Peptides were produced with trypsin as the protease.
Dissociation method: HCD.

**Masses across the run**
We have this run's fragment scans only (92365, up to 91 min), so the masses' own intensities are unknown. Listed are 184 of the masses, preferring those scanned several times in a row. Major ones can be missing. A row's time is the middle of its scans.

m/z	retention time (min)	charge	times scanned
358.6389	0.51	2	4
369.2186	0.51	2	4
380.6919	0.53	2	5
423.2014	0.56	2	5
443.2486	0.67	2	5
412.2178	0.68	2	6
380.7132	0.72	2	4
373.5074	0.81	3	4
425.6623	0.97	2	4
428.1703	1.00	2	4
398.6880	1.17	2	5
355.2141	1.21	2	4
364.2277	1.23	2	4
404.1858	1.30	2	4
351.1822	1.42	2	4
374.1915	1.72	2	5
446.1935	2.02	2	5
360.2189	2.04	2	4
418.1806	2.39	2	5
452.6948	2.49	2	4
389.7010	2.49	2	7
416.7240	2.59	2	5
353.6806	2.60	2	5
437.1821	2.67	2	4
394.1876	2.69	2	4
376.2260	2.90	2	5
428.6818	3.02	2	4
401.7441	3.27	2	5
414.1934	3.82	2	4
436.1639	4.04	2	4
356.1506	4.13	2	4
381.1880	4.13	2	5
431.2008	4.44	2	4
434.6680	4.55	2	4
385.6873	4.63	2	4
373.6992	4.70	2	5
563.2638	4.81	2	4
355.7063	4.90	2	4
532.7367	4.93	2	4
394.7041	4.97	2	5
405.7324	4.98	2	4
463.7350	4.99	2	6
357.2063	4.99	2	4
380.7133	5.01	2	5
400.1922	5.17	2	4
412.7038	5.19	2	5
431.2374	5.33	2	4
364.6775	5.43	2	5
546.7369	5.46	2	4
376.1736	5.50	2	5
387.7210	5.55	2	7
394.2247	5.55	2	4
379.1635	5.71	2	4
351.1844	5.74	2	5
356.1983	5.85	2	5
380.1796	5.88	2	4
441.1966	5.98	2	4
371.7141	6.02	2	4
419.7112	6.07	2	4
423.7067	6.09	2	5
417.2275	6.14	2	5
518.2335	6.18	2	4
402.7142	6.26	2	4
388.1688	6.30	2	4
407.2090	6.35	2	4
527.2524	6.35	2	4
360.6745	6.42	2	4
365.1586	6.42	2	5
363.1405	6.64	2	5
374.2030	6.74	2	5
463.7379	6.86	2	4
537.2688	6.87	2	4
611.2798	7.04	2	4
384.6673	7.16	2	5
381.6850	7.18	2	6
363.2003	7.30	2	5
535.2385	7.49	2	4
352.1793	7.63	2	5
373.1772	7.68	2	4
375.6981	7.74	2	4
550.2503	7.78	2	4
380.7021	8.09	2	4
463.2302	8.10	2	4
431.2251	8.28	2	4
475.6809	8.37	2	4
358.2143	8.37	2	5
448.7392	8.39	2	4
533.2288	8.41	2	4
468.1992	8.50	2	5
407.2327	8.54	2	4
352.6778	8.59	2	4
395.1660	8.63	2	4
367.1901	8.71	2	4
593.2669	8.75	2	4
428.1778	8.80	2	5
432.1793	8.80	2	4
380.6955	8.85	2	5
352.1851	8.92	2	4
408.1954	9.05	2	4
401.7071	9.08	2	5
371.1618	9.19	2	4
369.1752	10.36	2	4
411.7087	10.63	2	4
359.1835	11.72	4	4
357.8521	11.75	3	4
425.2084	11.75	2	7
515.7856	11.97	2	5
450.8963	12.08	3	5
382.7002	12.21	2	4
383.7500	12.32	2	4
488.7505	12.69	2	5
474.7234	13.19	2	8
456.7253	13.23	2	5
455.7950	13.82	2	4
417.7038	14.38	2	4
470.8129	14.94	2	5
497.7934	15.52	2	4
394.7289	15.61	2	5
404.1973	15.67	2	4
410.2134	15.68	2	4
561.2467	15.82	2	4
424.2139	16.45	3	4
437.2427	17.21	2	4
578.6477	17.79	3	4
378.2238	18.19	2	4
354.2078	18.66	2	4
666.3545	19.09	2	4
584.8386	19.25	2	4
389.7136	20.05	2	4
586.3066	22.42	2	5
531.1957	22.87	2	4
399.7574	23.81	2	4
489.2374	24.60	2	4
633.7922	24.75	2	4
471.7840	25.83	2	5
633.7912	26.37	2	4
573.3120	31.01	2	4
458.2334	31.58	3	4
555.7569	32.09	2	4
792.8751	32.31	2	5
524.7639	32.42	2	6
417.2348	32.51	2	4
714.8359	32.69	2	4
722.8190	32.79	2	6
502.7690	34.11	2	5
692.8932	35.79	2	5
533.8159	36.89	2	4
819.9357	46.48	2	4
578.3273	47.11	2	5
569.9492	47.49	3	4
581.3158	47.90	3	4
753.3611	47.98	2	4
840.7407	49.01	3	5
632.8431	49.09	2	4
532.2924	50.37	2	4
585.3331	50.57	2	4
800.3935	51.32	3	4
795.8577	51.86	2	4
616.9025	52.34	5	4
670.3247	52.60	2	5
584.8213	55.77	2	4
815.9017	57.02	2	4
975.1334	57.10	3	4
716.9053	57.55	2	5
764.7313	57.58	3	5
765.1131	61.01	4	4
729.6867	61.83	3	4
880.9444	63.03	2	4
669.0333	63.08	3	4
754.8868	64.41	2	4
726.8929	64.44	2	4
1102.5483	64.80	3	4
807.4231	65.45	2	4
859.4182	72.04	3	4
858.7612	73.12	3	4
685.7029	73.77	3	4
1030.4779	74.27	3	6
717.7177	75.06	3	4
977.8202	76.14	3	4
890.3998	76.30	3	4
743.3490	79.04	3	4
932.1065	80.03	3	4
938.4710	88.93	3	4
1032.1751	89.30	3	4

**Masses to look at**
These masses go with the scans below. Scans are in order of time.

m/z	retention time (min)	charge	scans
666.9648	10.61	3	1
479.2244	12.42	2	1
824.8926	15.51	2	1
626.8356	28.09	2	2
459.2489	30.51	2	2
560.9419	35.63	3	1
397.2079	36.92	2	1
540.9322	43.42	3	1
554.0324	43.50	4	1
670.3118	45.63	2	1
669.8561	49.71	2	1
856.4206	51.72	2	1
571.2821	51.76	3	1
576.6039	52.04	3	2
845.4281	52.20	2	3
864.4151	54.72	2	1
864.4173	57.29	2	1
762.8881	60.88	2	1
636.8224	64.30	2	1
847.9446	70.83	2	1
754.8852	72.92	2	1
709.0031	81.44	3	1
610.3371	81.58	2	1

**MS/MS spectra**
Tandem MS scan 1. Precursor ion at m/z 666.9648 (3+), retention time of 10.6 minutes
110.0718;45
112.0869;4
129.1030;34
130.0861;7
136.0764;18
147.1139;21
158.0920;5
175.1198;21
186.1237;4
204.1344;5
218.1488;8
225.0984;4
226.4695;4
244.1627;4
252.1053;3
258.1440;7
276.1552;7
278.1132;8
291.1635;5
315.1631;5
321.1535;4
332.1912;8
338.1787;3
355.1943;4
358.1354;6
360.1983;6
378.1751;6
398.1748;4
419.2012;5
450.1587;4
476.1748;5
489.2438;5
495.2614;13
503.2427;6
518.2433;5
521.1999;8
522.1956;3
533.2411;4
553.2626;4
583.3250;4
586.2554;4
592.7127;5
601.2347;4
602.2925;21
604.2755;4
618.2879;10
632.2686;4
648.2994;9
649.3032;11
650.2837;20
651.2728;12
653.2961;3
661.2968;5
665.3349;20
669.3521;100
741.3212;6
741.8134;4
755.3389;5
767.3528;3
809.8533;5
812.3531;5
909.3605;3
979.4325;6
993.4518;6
Matched peaks: y1 +R at 175.12 | y4 +AGG at 360.20 | y5 +E at 489.24 | y6 +E at 618.29 | y7 +H at 755.34 | y7(2+) at 378.18 | y8 +G at 812.35 | y15(2+) at 741.32 | y16(2+) +H at 809.85 | b5 at 518.24 | y1-NH3 at 158.09 | y8-NH3(2+) at 398.17 | a2 at 129.10 | p-NH3(3+) at 661.30 | internal-GYG at 278.11 | H immonium at 110.07 | R-NH3 immonium at 112.09 | Y immonium at 136.08
Sequence: VGSHHFGGSTGYGHEEAGGR
P(correct): 0.90
Close rivals: nothing close

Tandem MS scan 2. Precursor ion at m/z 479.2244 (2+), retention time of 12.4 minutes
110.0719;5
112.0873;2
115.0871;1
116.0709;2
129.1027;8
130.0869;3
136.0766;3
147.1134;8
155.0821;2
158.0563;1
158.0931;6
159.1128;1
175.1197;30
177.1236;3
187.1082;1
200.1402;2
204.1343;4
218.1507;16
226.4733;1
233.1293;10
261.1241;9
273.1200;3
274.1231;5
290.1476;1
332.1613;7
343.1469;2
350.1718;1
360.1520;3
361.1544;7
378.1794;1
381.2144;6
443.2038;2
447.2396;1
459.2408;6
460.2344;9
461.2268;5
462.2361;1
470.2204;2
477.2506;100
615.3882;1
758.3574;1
Matched peaks: y1 +R at 175.12 | y5 at 758.36 | y1-NH3 at 158.09 | p-H2O(2+) at 470.22 | R-NH3 immonium at 112.09 | Y immonium at 136.08
Sequence: QAEQYYR
P(correct): 0.90
Close rivals: nothing close

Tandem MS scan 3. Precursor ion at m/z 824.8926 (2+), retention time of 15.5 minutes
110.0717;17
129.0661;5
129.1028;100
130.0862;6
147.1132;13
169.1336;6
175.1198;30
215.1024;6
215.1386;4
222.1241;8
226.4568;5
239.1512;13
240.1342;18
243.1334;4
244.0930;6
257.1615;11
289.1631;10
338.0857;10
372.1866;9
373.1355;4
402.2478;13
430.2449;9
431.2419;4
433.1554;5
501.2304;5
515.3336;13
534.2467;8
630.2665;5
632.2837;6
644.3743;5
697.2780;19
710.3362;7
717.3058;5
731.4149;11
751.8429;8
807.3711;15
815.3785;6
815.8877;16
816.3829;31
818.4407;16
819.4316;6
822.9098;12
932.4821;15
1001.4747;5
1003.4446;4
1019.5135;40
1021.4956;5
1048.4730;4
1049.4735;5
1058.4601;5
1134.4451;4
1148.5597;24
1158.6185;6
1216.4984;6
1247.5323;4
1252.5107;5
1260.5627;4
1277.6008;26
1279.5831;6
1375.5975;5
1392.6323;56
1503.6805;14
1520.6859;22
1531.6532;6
Matched peaks: y1 +R at 175.12 | y2 +N at 289.16 | y3 +L at 402.25 | y4 +I at 515.33 | y5 +E at 644.37 | y6 +S at 731.41 | y7 +S at 818.44 | y8 +N at 932.48 | y9 +S at 1019.51 | y10 +E at 1148.56 | y11 +E at 1277.60 | y12 +D at 1392.63 | y13 +Q at 1520.69 | b2 +KQ at 257.16 | b3 +D at 372.19 | b4 +E at 501.23 | b5 +E at 630.27 | b6 +S at 717.31 | b10 at 1134.45 | b11 +I at 1247.53 | y11-NH3 at 1260.56 | y12-NH3 at 1375.60 | y13-H2O(2+) at 751.84 | b2-H2O at 239.15 | b2-NH3 at 240.13 | p-H2O(2+) at 815.89 | p-NH3(2+) at 816.38 | internal-EI-CO at 215.14 | internal-EI at 243.13 | internal-QD at 244.09 | internal-QDE at 373.14
Sequence: KQDEESNSSEILNR
P(correct): 0.99
Close rivals: nothing close

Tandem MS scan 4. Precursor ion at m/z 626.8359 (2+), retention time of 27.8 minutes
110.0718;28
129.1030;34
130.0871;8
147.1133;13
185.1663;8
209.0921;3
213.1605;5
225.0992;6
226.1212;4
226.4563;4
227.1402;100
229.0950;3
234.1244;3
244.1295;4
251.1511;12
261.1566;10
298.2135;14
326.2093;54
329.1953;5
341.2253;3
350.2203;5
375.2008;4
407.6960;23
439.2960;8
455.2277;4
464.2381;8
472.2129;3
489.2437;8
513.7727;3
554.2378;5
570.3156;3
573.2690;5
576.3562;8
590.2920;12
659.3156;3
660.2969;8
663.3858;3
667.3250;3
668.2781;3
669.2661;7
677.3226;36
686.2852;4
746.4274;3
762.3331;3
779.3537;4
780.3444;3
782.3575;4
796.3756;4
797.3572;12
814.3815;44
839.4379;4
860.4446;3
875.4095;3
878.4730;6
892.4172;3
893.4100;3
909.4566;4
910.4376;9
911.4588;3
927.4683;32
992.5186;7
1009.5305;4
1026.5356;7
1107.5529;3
Matched peaks: y1 +K at 147.11 | y2 +N at 261.16 | y3 +N at 375.20 | y4 +N at 489.24 | y5 +T at 590.29 | y6 +S at 677.32 | y7 +H at 814.38 | y7(2+) at 407.70 | y8 +L at 927.47 | y8(2+) at 464.24 | y9 +V at 1026.54 | y9(2+) at 513.77 | y10(2+) +L at 570.32 | b2 +[Acetyl]-AL at 227.14 | b3 +V at 326.21 | b4 +L at 439.30 | b5 +H at 576.36 | b6 +S at 663.39 | b8 +TN at 878.47 | b9 +N at 992.52 | y1-H2O at 129.10 | y1-NH3 at 130.09 | y2-NH3 at 244.13 | y4-NH3 at 472.21 | y5-NH3 at 573.27 | y6-H2O at 659.32 | y6-NH3 at 660.30 | y7-H2O at 796.38 | y7-NH3 at 797.36 | y8-H2O at 909.46 | y8-NH3 at 910.44 | y8-H2O(2+) at 455.23 | b7-H2O at 746.43 | a3 at 298.21 | internal-LV-CO at 185.17 | internal-LV at 213.16 | internal-HS at 225.10 | internal-NN at 229.10 | internal-LH at 251.15 | internal-VLH at 350.22 | H immonium at 110.07
Sequence: [Acetyl]-ALVLHSTNNNK
P(correct): 0.99
Close rivals: nothing close

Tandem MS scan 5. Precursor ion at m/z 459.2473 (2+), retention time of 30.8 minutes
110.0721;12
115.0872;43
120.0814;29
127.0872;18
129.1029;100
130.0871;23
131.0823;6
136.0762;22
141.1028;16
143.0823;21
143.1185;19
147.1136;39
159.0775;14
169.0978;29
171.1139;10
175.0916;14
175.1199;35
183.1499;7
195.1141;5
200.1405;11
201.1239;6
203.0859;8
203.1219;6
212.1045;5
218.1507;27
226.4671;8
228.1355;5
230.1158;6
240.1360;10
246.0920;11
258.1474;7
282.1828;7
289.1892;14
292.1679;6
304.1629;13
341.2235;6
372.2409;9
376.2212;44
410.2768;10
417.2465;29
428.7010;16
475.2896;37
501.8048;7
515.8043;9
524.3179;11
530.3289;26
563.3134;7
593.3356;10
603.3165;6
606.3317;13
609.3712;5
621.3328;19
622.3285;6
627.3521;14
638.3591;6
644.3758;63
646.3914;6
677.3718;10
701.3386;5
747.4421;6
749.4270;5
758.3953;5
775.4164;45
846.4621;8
Matched peaks: y1 +R at 175.12 | y2 +E at 304.16 | y3 +L at 417.25 | y4 +L at 530.33 | y5 +N at 644.38 | y6 +M at 775.42 | y7 +A at 846.46 | b2 +AA at 143.08 | y5-NH3 at 627.35 | y6-NH3 at 758.40 | a2 at 115.09
Sequence: AAMNLLER
P(correct): 0.99
Close rivals: nothing close

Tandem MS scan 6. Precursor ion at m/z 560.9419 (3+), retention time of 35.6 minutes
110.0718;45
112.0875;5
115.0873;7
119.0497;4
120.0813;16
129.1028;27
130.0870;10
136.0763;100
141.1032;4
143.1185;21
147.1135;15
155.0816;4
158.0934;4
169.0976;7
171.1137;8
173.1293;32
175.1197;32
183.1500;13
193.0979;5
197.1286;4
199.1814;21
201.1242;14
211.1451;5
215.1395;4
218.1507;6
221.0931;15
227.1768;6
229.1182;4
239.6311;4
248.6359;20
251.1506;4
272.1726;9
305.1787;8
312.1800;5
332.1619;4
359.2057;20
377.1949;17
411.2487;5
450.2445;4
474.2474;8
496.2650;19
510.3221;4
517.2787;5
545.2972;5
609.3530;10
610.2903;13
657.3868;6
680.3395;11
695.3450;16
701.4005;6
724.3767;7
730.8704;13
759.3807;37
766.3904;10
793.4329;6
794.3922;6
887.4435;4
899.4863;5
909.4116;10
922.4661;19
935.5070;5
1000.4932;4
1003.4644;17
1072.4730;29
Matched peaks: -
Sequence: no peptide assigned

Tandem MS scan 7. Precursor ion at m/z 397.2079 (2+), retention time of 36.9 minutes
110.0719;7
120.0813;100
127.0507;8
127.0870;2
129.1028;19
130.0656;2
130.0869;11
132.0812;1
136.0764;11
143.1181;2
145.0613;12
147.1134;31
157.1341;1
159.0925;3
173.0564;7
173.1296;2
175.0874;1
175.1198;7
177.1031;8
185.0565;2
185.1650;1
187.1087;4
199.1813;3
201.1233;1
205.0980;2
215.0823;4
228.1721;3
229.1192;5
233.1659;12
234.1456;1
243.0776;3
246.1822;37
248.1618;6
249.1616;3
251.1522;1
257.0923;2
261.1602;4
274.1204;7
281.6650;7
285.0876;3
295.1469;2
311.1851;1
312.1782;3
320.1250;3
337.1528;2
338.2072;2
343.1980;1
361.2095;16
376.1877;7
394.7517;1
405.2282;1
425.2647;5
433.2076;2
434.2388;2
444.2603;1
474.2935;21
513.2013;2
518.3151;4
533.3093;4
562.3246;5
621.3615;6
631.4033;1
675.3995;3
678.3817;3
Matched peaks: y1 +K at 147.11 | y2 +V at 246.18 | y3 +D at 361.21 | y4 +I at 474.29 | y5 +F at 621.36 | y5(2+) at 311.19 | y6 +G at 678.38 | b2 +DG at 173.06 | b3 +F at 320.13 | b4 +I at 433.21 | y1-H2O at 129.10 | y1-NH3 at 130.09 | y2-H2O at 228.17 | y3-H2O at 343.20 | a2 at 145.06 | internal-GF-CO at 177.10 | internal-ID-CO at 201.12 | internal-GF at 205.10 | internal-ID at 229.12 | internal-FI-CO at 233.17 | internal-FI at 261.16 | internal-FID at 376.19 | F immonium at 120.08
Sequence: DGFIDVK
P(correct): 0.98
Close rivals: nothing close

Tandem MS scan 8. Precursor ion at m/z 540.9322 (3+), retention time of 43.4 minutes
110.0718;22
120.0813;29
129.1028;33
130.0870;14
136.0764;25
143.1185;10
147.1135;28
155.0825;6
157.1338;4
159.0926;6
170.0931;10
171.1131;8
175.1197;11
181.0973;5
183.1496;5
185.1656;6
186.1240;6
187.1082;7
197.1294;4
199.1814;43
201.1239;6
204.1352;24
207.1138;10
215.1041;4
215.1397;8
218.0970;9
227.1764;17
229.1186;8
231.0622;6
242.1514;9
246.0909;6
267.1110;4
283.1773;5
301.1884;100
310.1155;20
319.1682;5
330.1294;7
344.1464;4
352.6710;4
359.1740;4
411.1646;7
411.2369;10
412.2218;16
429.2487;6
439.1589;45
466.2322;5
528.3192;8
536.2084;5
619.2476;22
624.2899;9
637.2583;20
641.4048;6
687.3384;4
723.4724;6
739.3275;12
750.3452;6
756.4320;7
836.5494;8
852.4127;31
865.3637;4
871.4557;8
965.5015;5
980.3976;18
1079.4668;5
Matched peaks: y1 +K at 147.11 | y2 +G at 204.14 | y3 +P at 301.19 | y4 +Q at 429.25 | y6 +VL at 641.40 | y7 +D at 756.43 | y8 +D at 871.46 | b3 +DGH at 310.12 | b4 +E at 439.16 | b5 +P at 536.21 | b6 +T at 637.26 | b7 +L at 750.35 | b8 +D at 865.36 | b9 +D at 980.40 | b10 +V at 1079.47 | y1-H2O at 129.10 | y1-NH3 at 130.09 | y2-H2O at 186.12 | y2-NH3 at 187.11 | y3-H2O at 283.18 | y4-H2O at 411.24 | y4-NH3 at 412.22 | b6-H2O at 619.25 | a4 at 411.16 | internal-PG at 155.08 | internal-TL-H2O at 197.13 | internal-LD-CO at 201.12 | internal-DV at 215.10 | internal-TL at 215.14 | internal-LD at 229.12 | internal-DD at 231.06 | internal-LQ at 242.15 | internal-HE at 267.11 | internal-DDV at 330.13 | internal-LDD at 344.15 | H immonium at 110.07
Sequence: DGHEPTLDDVLQPGK
P(correct): 0.99
Close rivals: nothing close

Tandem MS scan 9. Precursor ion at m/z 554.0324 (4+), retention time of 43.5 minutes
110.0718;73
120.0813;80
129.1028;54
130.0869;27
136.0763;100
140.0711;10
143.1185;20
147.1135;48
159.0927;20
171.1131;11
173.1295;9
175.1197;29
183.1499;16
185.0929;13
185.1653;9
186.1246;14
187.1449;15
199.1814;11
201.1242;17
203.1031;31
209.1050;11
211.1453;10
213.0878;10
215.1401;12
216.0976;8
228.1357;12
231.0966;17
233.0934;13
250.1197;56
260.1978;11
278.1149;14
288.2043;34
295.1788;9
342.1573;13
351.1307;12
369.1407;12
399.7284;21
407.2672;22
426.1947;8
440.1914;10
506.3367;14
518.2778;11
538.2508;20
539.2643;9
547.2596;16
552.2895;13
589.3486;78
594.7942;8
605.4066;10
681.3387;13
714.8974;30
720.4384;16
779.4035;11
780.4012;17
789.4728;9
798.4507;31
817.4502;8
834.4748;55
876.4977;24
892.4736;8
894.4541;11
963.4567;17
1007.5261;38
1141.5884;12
Matched peaks: y1 +K at 147.11 | y4 +HAY at 518.28 | y5 +Y at 681.34 | y6 +V at 780.40 | y7 +N at 894.45 | y8 +L at 1007.53 | b3 +FGH at 342.16 | b8(2+) at 440.19 | b10(2+) +LT at 547.26 | y1-H2O at 129.10 | y1-NH3 at 130.09 | y9-NH3(2+) at 552.29 | b10-H2O(2+) at 538.25 | b11-H2O(2+) at 594.79 | H immonium at 110.07 | F immonium at 120.08 | Y immonium at 136.08
Sequence: FGHIDGDHLTLLNVYHAYK
P(correct): 0.99
Close rivals: nothing close

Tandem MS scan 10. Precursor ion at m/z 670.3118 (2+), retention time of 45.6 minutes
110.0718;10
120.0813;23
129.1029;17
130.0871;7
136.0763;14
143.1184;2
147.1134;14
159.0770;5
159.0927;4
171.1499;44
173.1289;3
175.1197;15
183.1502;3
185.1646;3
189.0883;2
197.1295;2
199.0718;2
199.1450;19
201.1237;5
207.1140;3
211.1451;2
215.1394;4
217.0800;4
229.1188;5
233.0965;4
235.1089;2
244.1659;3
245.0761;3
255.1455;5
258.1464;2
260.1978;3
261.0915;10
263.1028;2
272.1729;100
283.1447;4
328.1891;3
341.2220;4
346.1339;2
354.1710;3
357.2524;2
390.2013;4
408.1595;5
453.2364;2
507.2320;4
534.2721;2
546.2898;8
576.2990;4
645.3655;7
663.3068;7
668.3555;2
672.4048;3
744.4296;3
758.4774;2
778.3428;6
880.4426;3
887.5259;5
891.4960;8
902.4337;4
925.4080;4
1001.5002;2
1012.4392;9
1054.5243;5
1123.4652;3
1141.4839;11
Matched peaks: y1 +R at 175.12 | y2 +P at 272.17 | y4 +FD at 534.27 | y5 +E at 663.31 | y6 +D at 778.34 | y7 +F at 925.41 | y8 +S at 1012.44 | y9 +E at 1141.48 | b2 +VV at 199.15 | b3 +E at 328.19 | y2-NH3 at 255.15 | y9-H2O at 1123.47 | a2 at 171.15 | internal-VE-CO at 201.12 | internal-SF-CO at 207.11 | internal-VE at 229.12 | internal-SF at 235.11 | internal-DE at 245.08 | internal-FD at 263.10 | F immonium at 120.08
Sequence: VVESFDEFDPR
P(correct): 0.99
Close rivals: nothing close

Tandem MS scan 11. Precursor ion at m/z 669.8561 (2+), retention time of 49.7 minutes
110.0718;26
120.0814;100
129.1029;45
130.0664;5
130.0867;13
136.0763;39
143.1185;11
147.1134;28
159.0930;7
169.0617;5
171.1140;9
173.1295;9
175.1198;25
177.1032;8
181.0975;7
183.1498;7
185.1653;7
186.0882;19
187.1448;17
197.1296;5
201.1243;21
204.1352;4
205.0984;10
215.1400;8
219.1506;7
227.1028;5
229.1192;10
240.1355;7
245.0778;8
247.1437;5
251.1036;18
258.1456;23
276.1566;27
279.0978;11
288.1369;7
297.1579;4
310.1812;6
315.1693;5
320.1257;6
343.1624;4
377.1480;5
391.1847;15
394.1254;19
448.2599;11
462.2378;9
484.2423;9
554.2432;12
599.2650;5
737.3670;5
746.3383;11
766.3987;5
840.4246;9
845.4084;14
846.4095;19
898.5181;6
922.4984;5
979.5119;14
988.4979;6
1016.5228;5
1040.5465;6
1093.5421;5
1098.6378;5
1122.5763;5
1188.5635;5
Matched peaks: y1 +K at 147.11 | y4 +PGF at 448.26 | y8 at 840.42 | y10 +SI at 1040.55 | b2 +GQ at 186.09 | b10 at 988.50 | y1-H2O at 129.10 | y1-NH3 at 130.09 | b2-NH3 at 169.06 | internal-SIG-H2O at 240.14 | internal-SIG at 258.15 | internal-TSPG at 343.16 | F immonium at 120.08
Sequence: GQISIGFTSPGFK
P(correct): 0.99
Close rivals: nothing close

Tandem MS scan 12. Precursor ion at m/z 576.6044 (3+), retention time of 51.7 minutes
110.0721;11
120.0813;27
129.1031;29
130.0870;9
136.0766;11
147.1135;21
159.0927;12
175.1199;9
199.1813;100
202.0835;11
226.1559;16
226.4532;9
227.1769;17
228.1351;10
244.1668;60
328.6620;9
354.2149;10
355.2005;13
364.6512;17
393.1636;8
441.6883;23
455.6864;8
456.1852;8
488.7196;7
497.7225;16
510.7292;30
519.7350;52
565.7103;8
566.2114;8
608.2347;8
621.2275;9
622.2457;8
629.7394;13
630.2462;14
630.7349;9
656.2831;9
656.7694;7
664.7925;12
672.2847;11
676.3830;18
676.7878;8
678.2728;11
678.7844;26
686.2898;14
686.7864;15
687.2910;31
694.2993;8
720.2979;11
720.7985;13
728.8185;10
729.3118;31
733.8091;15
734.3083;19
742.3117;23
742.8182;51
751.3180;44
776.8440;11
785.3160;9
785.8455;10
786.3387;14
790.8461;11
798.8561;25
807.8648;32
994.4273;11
Matched peaks: y1 +K at 147.11 | y2 +P at 244.17 | y12(2+) at 694.30 | y13(2+) +N at 751.32 | y14(2+) +L at 807.86 | b2 +LL at 227.18 | b7 at 785.32 | y1-H2O at 129.10 | y1-NH3 at 130.09 | y2-H2O at 226.16 | y3-H2O at 354.21 | y3-NH3 at 355.20 | y13-H2O(2+) at 742.31 | y14-H2O(2+) at 798.86 | a2 at 199.18 | F immonium at 120.08
Sequence: LLNSFDGPPTFEQPK plus a calcium ion in place of two protons (+37.947 Da), site not determined
P(correct): 0.40
Close rivals: nothing close

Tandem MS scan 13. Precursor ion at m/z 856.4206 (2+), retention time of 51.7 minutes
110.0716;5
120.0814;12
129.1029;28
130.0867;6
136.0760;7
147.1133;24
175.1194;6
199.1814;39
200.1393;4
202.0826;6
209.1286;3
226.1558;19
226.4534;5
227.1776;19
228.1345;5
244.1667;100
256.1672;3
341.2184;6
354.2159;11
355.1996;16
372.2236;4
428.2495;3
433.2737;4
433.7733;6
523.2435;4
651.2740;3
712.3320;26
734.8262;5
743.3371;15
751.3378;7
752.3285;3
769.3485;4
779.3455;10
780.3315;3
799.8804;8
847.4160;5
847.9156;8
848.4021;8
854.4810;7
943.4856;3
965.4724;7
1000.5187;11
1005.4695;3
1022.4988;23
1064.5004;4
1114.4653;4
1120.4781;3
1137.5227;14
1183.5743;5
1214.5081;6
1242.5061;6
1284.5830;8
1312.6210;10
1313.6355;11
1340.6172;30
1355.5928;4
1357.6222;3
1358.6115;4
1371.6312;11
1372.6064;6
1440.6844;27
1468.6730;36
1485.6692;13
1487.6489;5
Matched peaks: y1 +K at 147.11 | y2 +P at 244.17 | y3 +Q at 372.22 | y8 at 943.49 | y9 +G at 1000.52 | y10 +D[Cation:Na] at 1137.52 | y11 +F at 1284.58 | y12 +S at 1371.63 | y13 +N at 1485.67 | y13(2+) at 743.34 | y14(2+) +L at 799.88 | b2 +LL at 227.18 | b3 +N at 341.22 | b4 +S at 428.25 | b6 +FD[Cation:Na] at 712.33 | b7 +G at 769.35 | b10 +PPT at 1064.50 | b12 +FE at 1340.62 | b13 +Q at 1468.67 | y1-H2O at 129.10 | y1-NH3 at 130.09 | y2-H2O at 226.16 | y3-H2O at 354.22 | y3-NH3 at 355.20 | y10-NH3 at 1120.48 | y13-NH3(2+) at 734.83 | b7-H2O at 751.34 | b7-NH3 at 752.33 | b8-H2O at 848.40 | a2 at 199.18 | a12 at 1312.62 | a13 at 1440.68 | p-H2O(2+) at 847.42 | p-NH3(2+) at 847.92 | internal-LN-CO at 200.14 | internal-NS at 202.08 | internal-LN at 228.13 | F immonium at 120.08 | a12 isotope at 1313.64
Sequence: LLNSFDGPPTFEQPK with a sodium ion in place of a proton (+21.982 Da); the site is not settled
P(correct): 0.90
Close rivals: nothing close

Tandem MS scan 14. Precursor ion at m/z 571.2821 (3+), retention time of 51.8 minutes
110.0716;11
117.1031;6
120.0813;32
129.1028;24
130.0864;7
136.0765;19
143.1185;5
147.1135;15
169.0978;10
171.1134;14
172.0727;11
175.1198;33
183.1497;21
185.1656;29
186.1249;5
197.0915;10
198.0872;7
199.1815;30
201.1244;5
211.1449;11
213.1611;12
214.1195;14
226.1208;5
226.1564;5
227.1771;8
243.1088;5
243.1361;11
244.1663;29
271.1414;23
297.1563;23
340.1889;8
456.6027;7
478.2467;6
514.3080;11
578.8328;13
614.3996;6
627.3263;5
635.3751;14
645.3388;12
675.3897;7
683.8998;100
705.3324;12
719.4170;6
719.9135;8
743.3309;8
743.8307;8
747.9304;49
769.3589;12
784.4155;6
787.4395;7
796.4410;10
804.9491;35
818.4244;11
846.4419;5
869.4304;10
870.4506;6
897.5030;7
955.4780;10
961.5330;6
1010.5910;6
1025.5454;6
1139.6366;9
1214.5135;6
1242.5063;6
Matched peaks: y1 +K at 147.11 | y2 +P at 244.17 | y7 at 846.44 | y13(2+) at 743.33 | b2 +LL at 227.18 | b7 at 769.36 | y1-H2O at 129.10 | y1-NH3 at 130.09 | y2-H2O at 226.16 | a2 at 199.18 | F immonium at 120.08 | y13(2+) isotope at 743.83
Sequence: LLNSFDGPPTFEQPK plus a sodium ion in place of a proton (+21.982 Da), site not determined
P(correct): 0.40
Close rivals: nothing close

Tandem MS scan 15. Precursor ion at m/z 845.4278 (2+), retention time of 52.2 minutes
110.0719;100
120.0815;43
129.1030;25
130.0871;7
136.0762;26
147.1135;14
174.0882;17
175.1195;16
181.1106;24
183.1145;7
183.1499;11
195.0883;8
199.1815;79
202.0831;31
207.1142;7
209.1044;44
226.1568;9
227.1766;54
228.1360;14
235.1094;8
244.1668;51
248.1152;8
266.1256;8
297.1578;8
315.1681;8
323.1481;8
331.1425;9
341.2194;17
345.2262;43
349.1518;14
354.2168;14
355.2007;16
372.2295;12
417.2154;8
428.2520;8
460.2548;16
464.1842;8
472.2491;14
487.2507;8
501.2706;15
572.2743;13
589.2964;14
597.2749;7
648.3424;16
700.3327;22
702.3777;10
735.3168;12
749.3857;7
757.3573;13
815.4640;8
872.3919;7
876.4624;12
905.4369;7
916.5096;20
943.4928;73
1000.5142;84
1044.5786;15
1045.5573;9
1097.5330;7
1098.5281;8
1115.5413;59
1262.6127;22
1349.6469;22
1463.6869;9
Relative to scan 13, the neutral mass is about 21.99 Da lighter. The peaks in common include that scan's b2, b3, b4, y1, y2, y3, y8 and y9. Shifted by that mass: that scan's y10 to 1115.54, y11 to 1262.61, y12 to 1349.65, y13 to 1463.69.
Matched peaks: y1 +K at 147.11 | y2 +P at 244.17 | y3 +Q at 372.23 | y4 +E at 501.27 | y5 +F at 648.34 | y6 +T at 749.39 | y8 +PP at 943.49 | y8(2+) at 472.25 | y9 +G at 1000.51 | y10 +D at 1115.54 | y11 +F at 1262.61 | y12 +S at 1349.65 | y13 +N at 1463.69 | b2 +LL at 227.18 | b3 +N at 341.22 | b4 +S at 428.25 | y1-H2O at 129.10 | y1-NH3 at 130.09 | y2-H2O at 226.16 | y3-H2O at 354.22 | y3-NH3 at 355.20 | y10-H2O at 1097.53 | a2 at 199.18 | internal-NS-CO at 174.09 | internal-NS at 202.08 | internal-SF-CO at 207.11 | internal-LN at 228.14 | internal-SF at 235.11 | internal-LNS-H2O at 297.16 | internal-LNS at 315.17 | internal-NSF-H2O at 331.14 | internal-NSF at 349.15 | internal-PPTFE at 572.27 | internal-PPTFEQ at 700.33 | F immonium at 120.08 | y10-H2O isotope at 1098.53
Sequence: LLNSFDGPPTFEQPK
P(correct): 0.99
Close rivals: nothing close

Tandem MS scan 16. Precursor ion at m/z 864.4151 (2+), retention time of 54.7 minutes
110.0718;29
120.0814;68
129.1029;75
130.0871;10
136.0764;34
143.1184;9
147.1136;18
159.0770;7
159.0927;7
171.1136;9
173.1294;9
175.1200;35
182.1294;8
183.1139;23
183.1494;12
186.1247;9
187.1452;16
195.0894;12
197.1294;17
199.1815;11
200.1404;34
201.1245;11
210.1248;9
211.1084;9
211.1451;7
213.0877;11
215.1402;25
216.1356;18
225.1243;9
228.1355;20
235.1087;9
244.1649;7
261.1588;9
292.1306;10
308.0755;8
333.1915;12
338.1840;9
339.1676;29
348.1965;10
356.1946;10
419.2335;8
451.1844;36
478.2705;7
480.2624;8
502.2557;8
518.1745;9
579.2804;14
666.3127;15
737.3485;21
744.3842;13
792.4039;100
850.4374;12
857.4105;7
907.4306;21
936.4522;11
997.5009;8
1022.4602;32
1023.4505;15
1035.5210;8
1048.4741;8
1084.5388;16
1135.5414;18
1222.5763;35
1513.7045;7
Matched peaks: y1 +R at 175.12 | y3 +GT at 333.19 | y4 +F at 480.26 | y7 +PNT at 792.40 | y8 +D at 907.43 | y9 +D at 1022.46 | y10 +L at 1135.54 | y11 +S at 1222.58 | y14 +SGF at 1513.70 | b2 +LT at 215.14 | b2-H2O at 197.13 | a2 at 187.15 | internal-SGF at 292.13 | internal-FSL at 348.20 | F immonium at 120.08
Sequence: LTSGFSLDDPNTFGTR
P(correct): 0.99
Close rivals: nothing close

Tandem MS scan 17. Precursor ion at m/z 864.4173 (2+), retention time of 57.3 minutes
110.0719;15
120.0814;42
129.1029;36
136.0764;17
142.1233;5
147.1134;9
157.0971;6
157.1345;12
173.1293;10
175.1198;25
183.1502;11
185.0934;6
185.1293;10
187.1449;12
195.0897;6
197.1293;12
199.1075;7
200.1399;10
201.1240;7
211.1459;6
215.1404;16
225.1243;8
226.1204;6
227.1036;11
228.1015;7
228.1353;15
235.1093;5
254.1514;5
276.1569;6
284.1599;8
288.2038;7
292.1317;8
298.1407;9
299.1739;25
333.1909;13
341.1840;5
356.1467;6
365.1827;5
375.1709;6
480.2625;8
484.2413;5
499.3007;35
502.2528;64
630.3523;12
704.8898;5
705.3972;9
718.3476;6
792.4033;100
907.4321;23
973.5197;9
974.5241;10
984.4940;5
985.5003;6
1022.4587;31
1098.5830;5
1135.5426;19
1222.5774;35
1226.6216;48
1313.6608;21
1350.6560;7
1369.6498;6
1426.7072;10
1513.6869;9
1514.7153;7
The same precursor as scan 16, but 3 min later. Recurring here: scan 16's y3, y4, y7, y8, y9, y10, y11 and y14.
Matched peaks: y1 +R at 175.12 | y3 +GT at 333.19 | y4 +F at 480.26 | y7 +PNT at 792.40 | y8 +D at 907.43 | y9 +D at 1022.46 | y10 +L at 1135.54 | y11 +S at 1222.58 | y12 +F at 1369.65 | y14 +SG at 1513.69 | b2 +LT at 215.14 | b2-H2O at 197.13 | b3-H2O at 284.16 | b4-H2O at 341.18 | a2 at 187.14 | internal-SGF at 292.13 | F immonium at 120.08
Sequence: LTSGFSLDDPNTFGTR
P(correct): 0.99
Close rivals: nothing close

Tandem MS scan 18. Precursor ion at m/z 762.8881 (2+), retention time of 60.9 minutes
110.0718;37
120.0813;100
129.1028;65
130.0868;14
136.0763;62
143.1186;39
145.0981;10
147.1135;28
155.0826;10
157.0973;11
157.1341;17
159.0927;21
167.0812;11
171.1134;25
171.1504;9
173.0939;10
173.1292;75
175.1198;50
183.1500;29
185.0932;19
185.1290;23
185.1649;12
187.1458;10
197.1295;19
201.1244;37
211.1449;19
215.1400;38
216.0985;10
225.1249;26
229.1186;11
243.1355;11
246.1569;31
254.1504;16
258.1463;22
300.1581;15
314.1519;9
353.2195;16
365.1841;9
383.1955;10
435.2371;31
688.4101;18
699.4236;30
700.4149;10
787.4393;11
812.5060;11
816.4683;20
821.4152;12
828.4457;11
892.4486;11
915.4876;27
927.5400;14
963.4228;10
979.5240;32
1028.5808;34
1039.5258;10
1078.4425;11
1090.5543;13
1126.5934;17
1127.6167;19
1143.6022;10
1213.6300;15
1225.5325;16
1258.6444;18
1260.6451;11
Matched peaks: y1 +K at 147.11 | y7 at 821.42 | y8 +A at 892.45 | y9 +F at 1039.53 | b2 +TV at 201.12 | b3 +G at 258.15 | y1-H2O at 129.10 | y1-NH3 at 130.09 | y8-CH4SO at 828.45 | y10-CH4SO at 1090.55 | b4-H2O at 353.22 | a2 at 173.13 | F immonium at 120.08
Sequence: TVGLDFAGM[Oxidation]IEDIK
P(correct): 0.90
Close rivals: nothing close

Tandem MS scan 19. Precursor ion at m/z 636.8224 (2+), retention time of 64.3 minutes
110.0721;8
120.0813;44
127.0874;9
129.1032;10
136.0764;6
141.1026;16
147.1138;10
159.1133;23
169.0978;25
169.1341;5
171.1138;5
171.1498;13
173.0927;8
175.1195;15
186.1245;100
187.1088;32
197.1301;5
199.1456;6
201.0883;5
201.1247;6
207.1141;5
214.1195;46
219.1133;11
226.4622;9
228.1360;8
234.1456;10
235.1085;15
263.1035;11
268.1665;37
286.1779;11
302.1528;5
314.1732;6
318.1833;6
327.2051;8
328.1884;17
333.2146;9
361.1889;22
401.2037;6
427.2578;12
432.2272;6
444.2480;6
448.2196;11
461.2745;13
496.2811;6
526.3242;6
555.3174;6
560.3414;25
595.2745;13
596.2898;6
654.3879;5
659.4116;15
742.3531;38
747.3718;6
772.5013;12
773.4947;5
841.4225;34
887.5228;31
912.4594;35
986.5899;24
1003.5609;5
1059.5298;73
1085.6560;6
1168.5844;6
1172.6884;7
Matched peaks: y1 +R at 175.12 | y4 +SGE at 448.22 | y6 +FF at 742.35 | y7 +V at 841.42 | y9 +FA at 1059.53 | b2 +NV at 214.12 | b3 +F at 361.19 | b4 +A at 432.23 | b8 at 912.46 | a2 at 186.12 | internal-AV at 171.11 | internal-FS-CO at 207.11 | internal-FA at 219.11 | internal-FS at 235.11 | internal-VFA at 318.18 | F immonium at 120.08
Sequence: NVFAVFFSGER
P(correct): 0.99
Close rivals: nothing close

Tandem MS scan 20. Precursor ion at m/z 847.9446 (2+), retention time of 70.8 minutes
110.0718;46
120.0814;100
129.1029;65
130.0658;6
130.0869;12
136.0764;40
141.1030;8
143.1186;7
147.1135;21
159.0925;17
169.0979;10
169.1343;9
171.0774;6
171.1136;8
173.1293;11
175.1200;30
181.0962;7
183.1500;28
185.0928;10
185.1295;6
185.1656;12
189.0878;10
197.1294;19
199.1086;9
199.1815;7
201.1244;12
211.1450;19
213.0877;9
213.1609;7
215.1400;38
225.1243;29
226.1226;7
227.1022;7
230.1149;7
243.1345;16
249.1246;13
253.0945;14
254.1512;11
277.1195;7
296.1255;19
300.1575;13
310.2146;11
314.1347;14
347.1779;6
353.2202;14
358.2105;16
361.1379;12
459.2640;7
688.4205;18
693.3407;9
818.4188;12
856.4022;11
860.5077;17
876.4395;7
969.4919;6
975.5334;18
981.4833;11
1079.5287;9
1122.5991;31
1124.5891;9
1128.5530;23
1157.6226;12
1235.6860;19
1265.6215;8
Matched peaks: y1 +R at 175.12 | y6 at 688.42 | y8 +TA at 860.51 | y9 +D at 975.53 | y10 +F at 1122.60 | y11 +L at 1235.69 | b2 +ST at 189.09 | b4 +GD at 361.14 | b2-H2O at 171.08 | F immonium at 120.08
Sequence: STGDVLFDTAPGLVFR
P(correct): 0.99
Close rivals: nothing close

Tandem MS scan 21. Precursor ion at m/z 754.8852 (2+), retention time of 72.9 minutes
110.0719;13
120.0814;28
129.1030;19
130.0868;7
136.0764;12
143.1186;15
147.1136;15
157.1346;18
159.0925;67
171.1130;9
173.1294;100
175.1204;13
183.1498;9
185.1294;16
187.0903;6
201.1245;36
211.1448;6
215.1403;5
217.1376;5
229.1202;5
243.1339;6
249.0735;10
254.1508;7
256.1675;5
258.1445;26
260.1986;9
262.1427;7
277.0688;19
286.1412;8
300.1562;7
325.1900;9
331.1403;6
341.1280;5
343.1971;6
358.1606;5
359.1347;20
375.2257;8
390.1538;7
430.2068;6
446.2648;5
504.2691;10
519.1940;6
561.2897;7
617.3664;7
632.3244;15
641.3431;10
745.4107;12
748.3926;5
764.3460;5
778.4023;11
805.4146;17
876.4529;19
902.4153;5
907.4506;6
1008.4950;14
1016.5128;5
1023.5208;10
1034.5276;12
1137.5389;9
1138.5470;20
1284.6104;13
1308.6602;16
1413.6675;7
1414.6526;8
Relative to scan 18, this peptide measures about 16.01 Da lighter. The peaks in common include that scan's b2, b3 and y1. Shifted by that mass: scan 18's y7 to 805.41, y8 to 876.45, y9 to 1023.52.
Matched peaks: y1 +K at 147.11 | y2 +I at 260.20 | y3 +D at 375.23 | y4 +E at 504.27 | y6 +MI at 748.39 | y7 +G at 805.41 | y8 +A at 876.45 | y9 +F at 1023.52 | y10 +D at 1138.55 | y12 +GL at 1308.66 | b2 +TV at 201.12 | b3 +G at 258.14 | y1-H2O at 129.10 | y1-NH3 at 130.09 | a2 at 173.13 | internal-GLD at 286.14 | internal-IED at 358.16 | F immonium at 120.08
Sequence: TVGLDFAGMIEDIK
P(correct): 0.99
Close rivals: nothing close

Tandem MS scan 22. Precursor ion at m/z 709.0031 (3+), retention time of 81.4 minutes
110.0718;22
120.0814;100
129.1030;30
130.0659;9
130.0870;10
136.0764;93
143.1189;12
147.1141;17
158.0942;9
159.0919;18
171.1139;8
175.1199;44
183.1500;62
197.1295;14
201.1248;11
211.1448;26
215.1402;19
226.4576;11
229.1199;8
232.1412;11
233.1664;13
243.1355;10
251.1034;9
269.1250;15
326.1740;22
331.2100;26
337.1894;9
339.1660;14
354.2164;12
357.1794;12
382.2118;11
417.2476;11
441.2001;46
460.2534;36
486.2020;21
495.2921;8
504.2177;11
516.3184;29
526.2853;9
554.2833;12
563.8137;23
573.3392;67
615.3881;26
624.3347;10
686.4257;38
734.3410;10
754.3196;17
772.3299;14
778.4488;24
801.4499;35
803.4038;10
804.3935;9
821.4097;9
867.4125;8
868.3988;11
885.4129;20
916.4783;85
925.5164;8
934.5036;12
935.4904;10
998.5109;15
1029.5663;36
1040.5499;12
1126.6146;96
Matched peaks: y1 +R at 175.12 | y3 +LE at 417.25 | y4 +V at 516.32 | y5 +V at 615.39 | y6 +Y at 778.45 | y7 +F at 925.52 | y8 +D at 1040.55 | b7 at 734.34 | y1-NH3 at 158.09 | a2 at 251.10 | F immonium at 120.08 | Y immonium at 136.08
Sequence: YDPSTGIYGMDFYVVLER
P(correct): 0.90
Close rivals: nothing close

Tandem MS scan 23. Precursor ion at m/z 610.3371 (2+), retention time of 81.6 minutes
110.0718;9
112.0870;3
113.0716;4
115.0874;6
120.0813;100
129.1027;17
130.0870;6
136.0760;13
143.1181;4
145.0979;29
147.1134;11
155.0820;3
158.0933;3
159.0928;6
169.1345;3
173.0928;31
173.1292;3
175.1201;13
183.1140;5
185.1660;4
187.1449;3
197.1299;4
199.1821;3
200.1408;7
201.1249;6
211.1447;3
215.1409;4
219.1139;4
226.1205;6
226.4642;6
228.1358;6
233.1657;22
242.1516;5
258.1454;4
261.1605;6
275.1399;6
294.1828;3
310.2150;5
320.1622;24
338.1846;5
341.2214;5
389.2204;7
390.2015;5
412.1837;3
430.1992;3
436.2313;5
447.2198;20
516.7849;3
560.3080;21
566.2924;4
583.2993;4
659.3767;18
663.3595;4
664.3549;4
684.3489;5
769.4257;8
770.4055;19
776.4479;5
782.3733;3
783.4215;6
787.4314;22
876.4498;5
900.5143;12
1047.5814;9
Matched peaks: y1 +K at 147.11 | y3 +NE at 390.20 | y4 +G at 447.22 | y5 +L at 560.31 | y6 +V at 659.38 | y7 +Q at 787.43 | y8 +I at 900.51 | y9 +F at 1047.58 | b2 +TA at 173.09 | b3 +F at 320.16 | y1-H2O at 129.10 | y1-NH3 at 130.09 | y2-H2O at 258.15 | y4-NH3 at 430.20 | y7-H2O at 769.43 | y7-NH3 at 770.41 | b2-H2O at 155.08 | a2 at 145.10 | internal-QV-CO at 200.14 | internal-AF at 219.11 | internal-QV at 228.14 | internal-FI-CO at 233.17 | internal-IQ at 242.15 | internal-FI at 261.16 | internal-IQV at 341.22 | internal-FIQ at 389.22 | F immonium at 120.08
Sequence: TAFIQVLGNEK
P(correct): 0.99
Close rivals: nothing close

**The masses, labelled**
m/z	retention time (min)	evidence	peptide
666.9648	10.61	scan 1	VGSHHFGGSTGYGHEEAGGR
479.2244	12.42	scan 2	QAEQYYR
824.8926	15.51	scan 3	KQDEESNSSEILNR
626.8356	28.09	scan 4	[Acetyl]-ALVLHSTNNNK
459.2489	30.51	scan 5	AAMNLLER
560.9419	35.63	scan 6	unknown
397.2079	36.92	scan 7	DGFIDVK
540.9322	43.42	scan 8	DGHEPTLDDVLQPGK
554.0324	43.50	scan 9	FGHIDGDHLTLLNVYHAYK
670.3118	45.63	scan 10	VVESFDEFDPR
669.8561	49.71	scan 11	GQISIGFTSPGFK
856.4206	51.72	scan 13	LLNSFDGPPTFEQPK and a sodium ion in place of a proton (+21.982 Da), position not fixed by the fragments
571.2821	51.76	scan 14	LLNSFDGPPTFEQPK plus a sodium ion in place of a proton (+21.982 Da), site not determined (only a guess)
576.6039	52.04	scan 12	LLNSFDGPPTFEQPK, carrying a calcium ion in place of two protons (+37.947 Da) at an undetermined site (only a guess)
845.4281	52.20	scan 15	LLNSFDGPPTFEQPK
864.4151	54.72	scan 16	LTSGFSLDDPNTFGTR
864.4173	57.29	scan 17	LTSGFSLDDPNTFGTR
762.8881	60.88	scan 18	TVGLDFAGM[Oxidation]IEDIK
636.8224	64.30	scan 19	NVFAVFFSGER
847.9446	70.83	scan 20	STGDVLFDTAPGLVFR
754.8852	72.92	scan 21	TVGLDFAGMIEDIK
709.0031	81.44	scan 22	YDPSTGIYGMDFYVVLER
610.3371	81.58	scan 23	TAFIQVLGNEK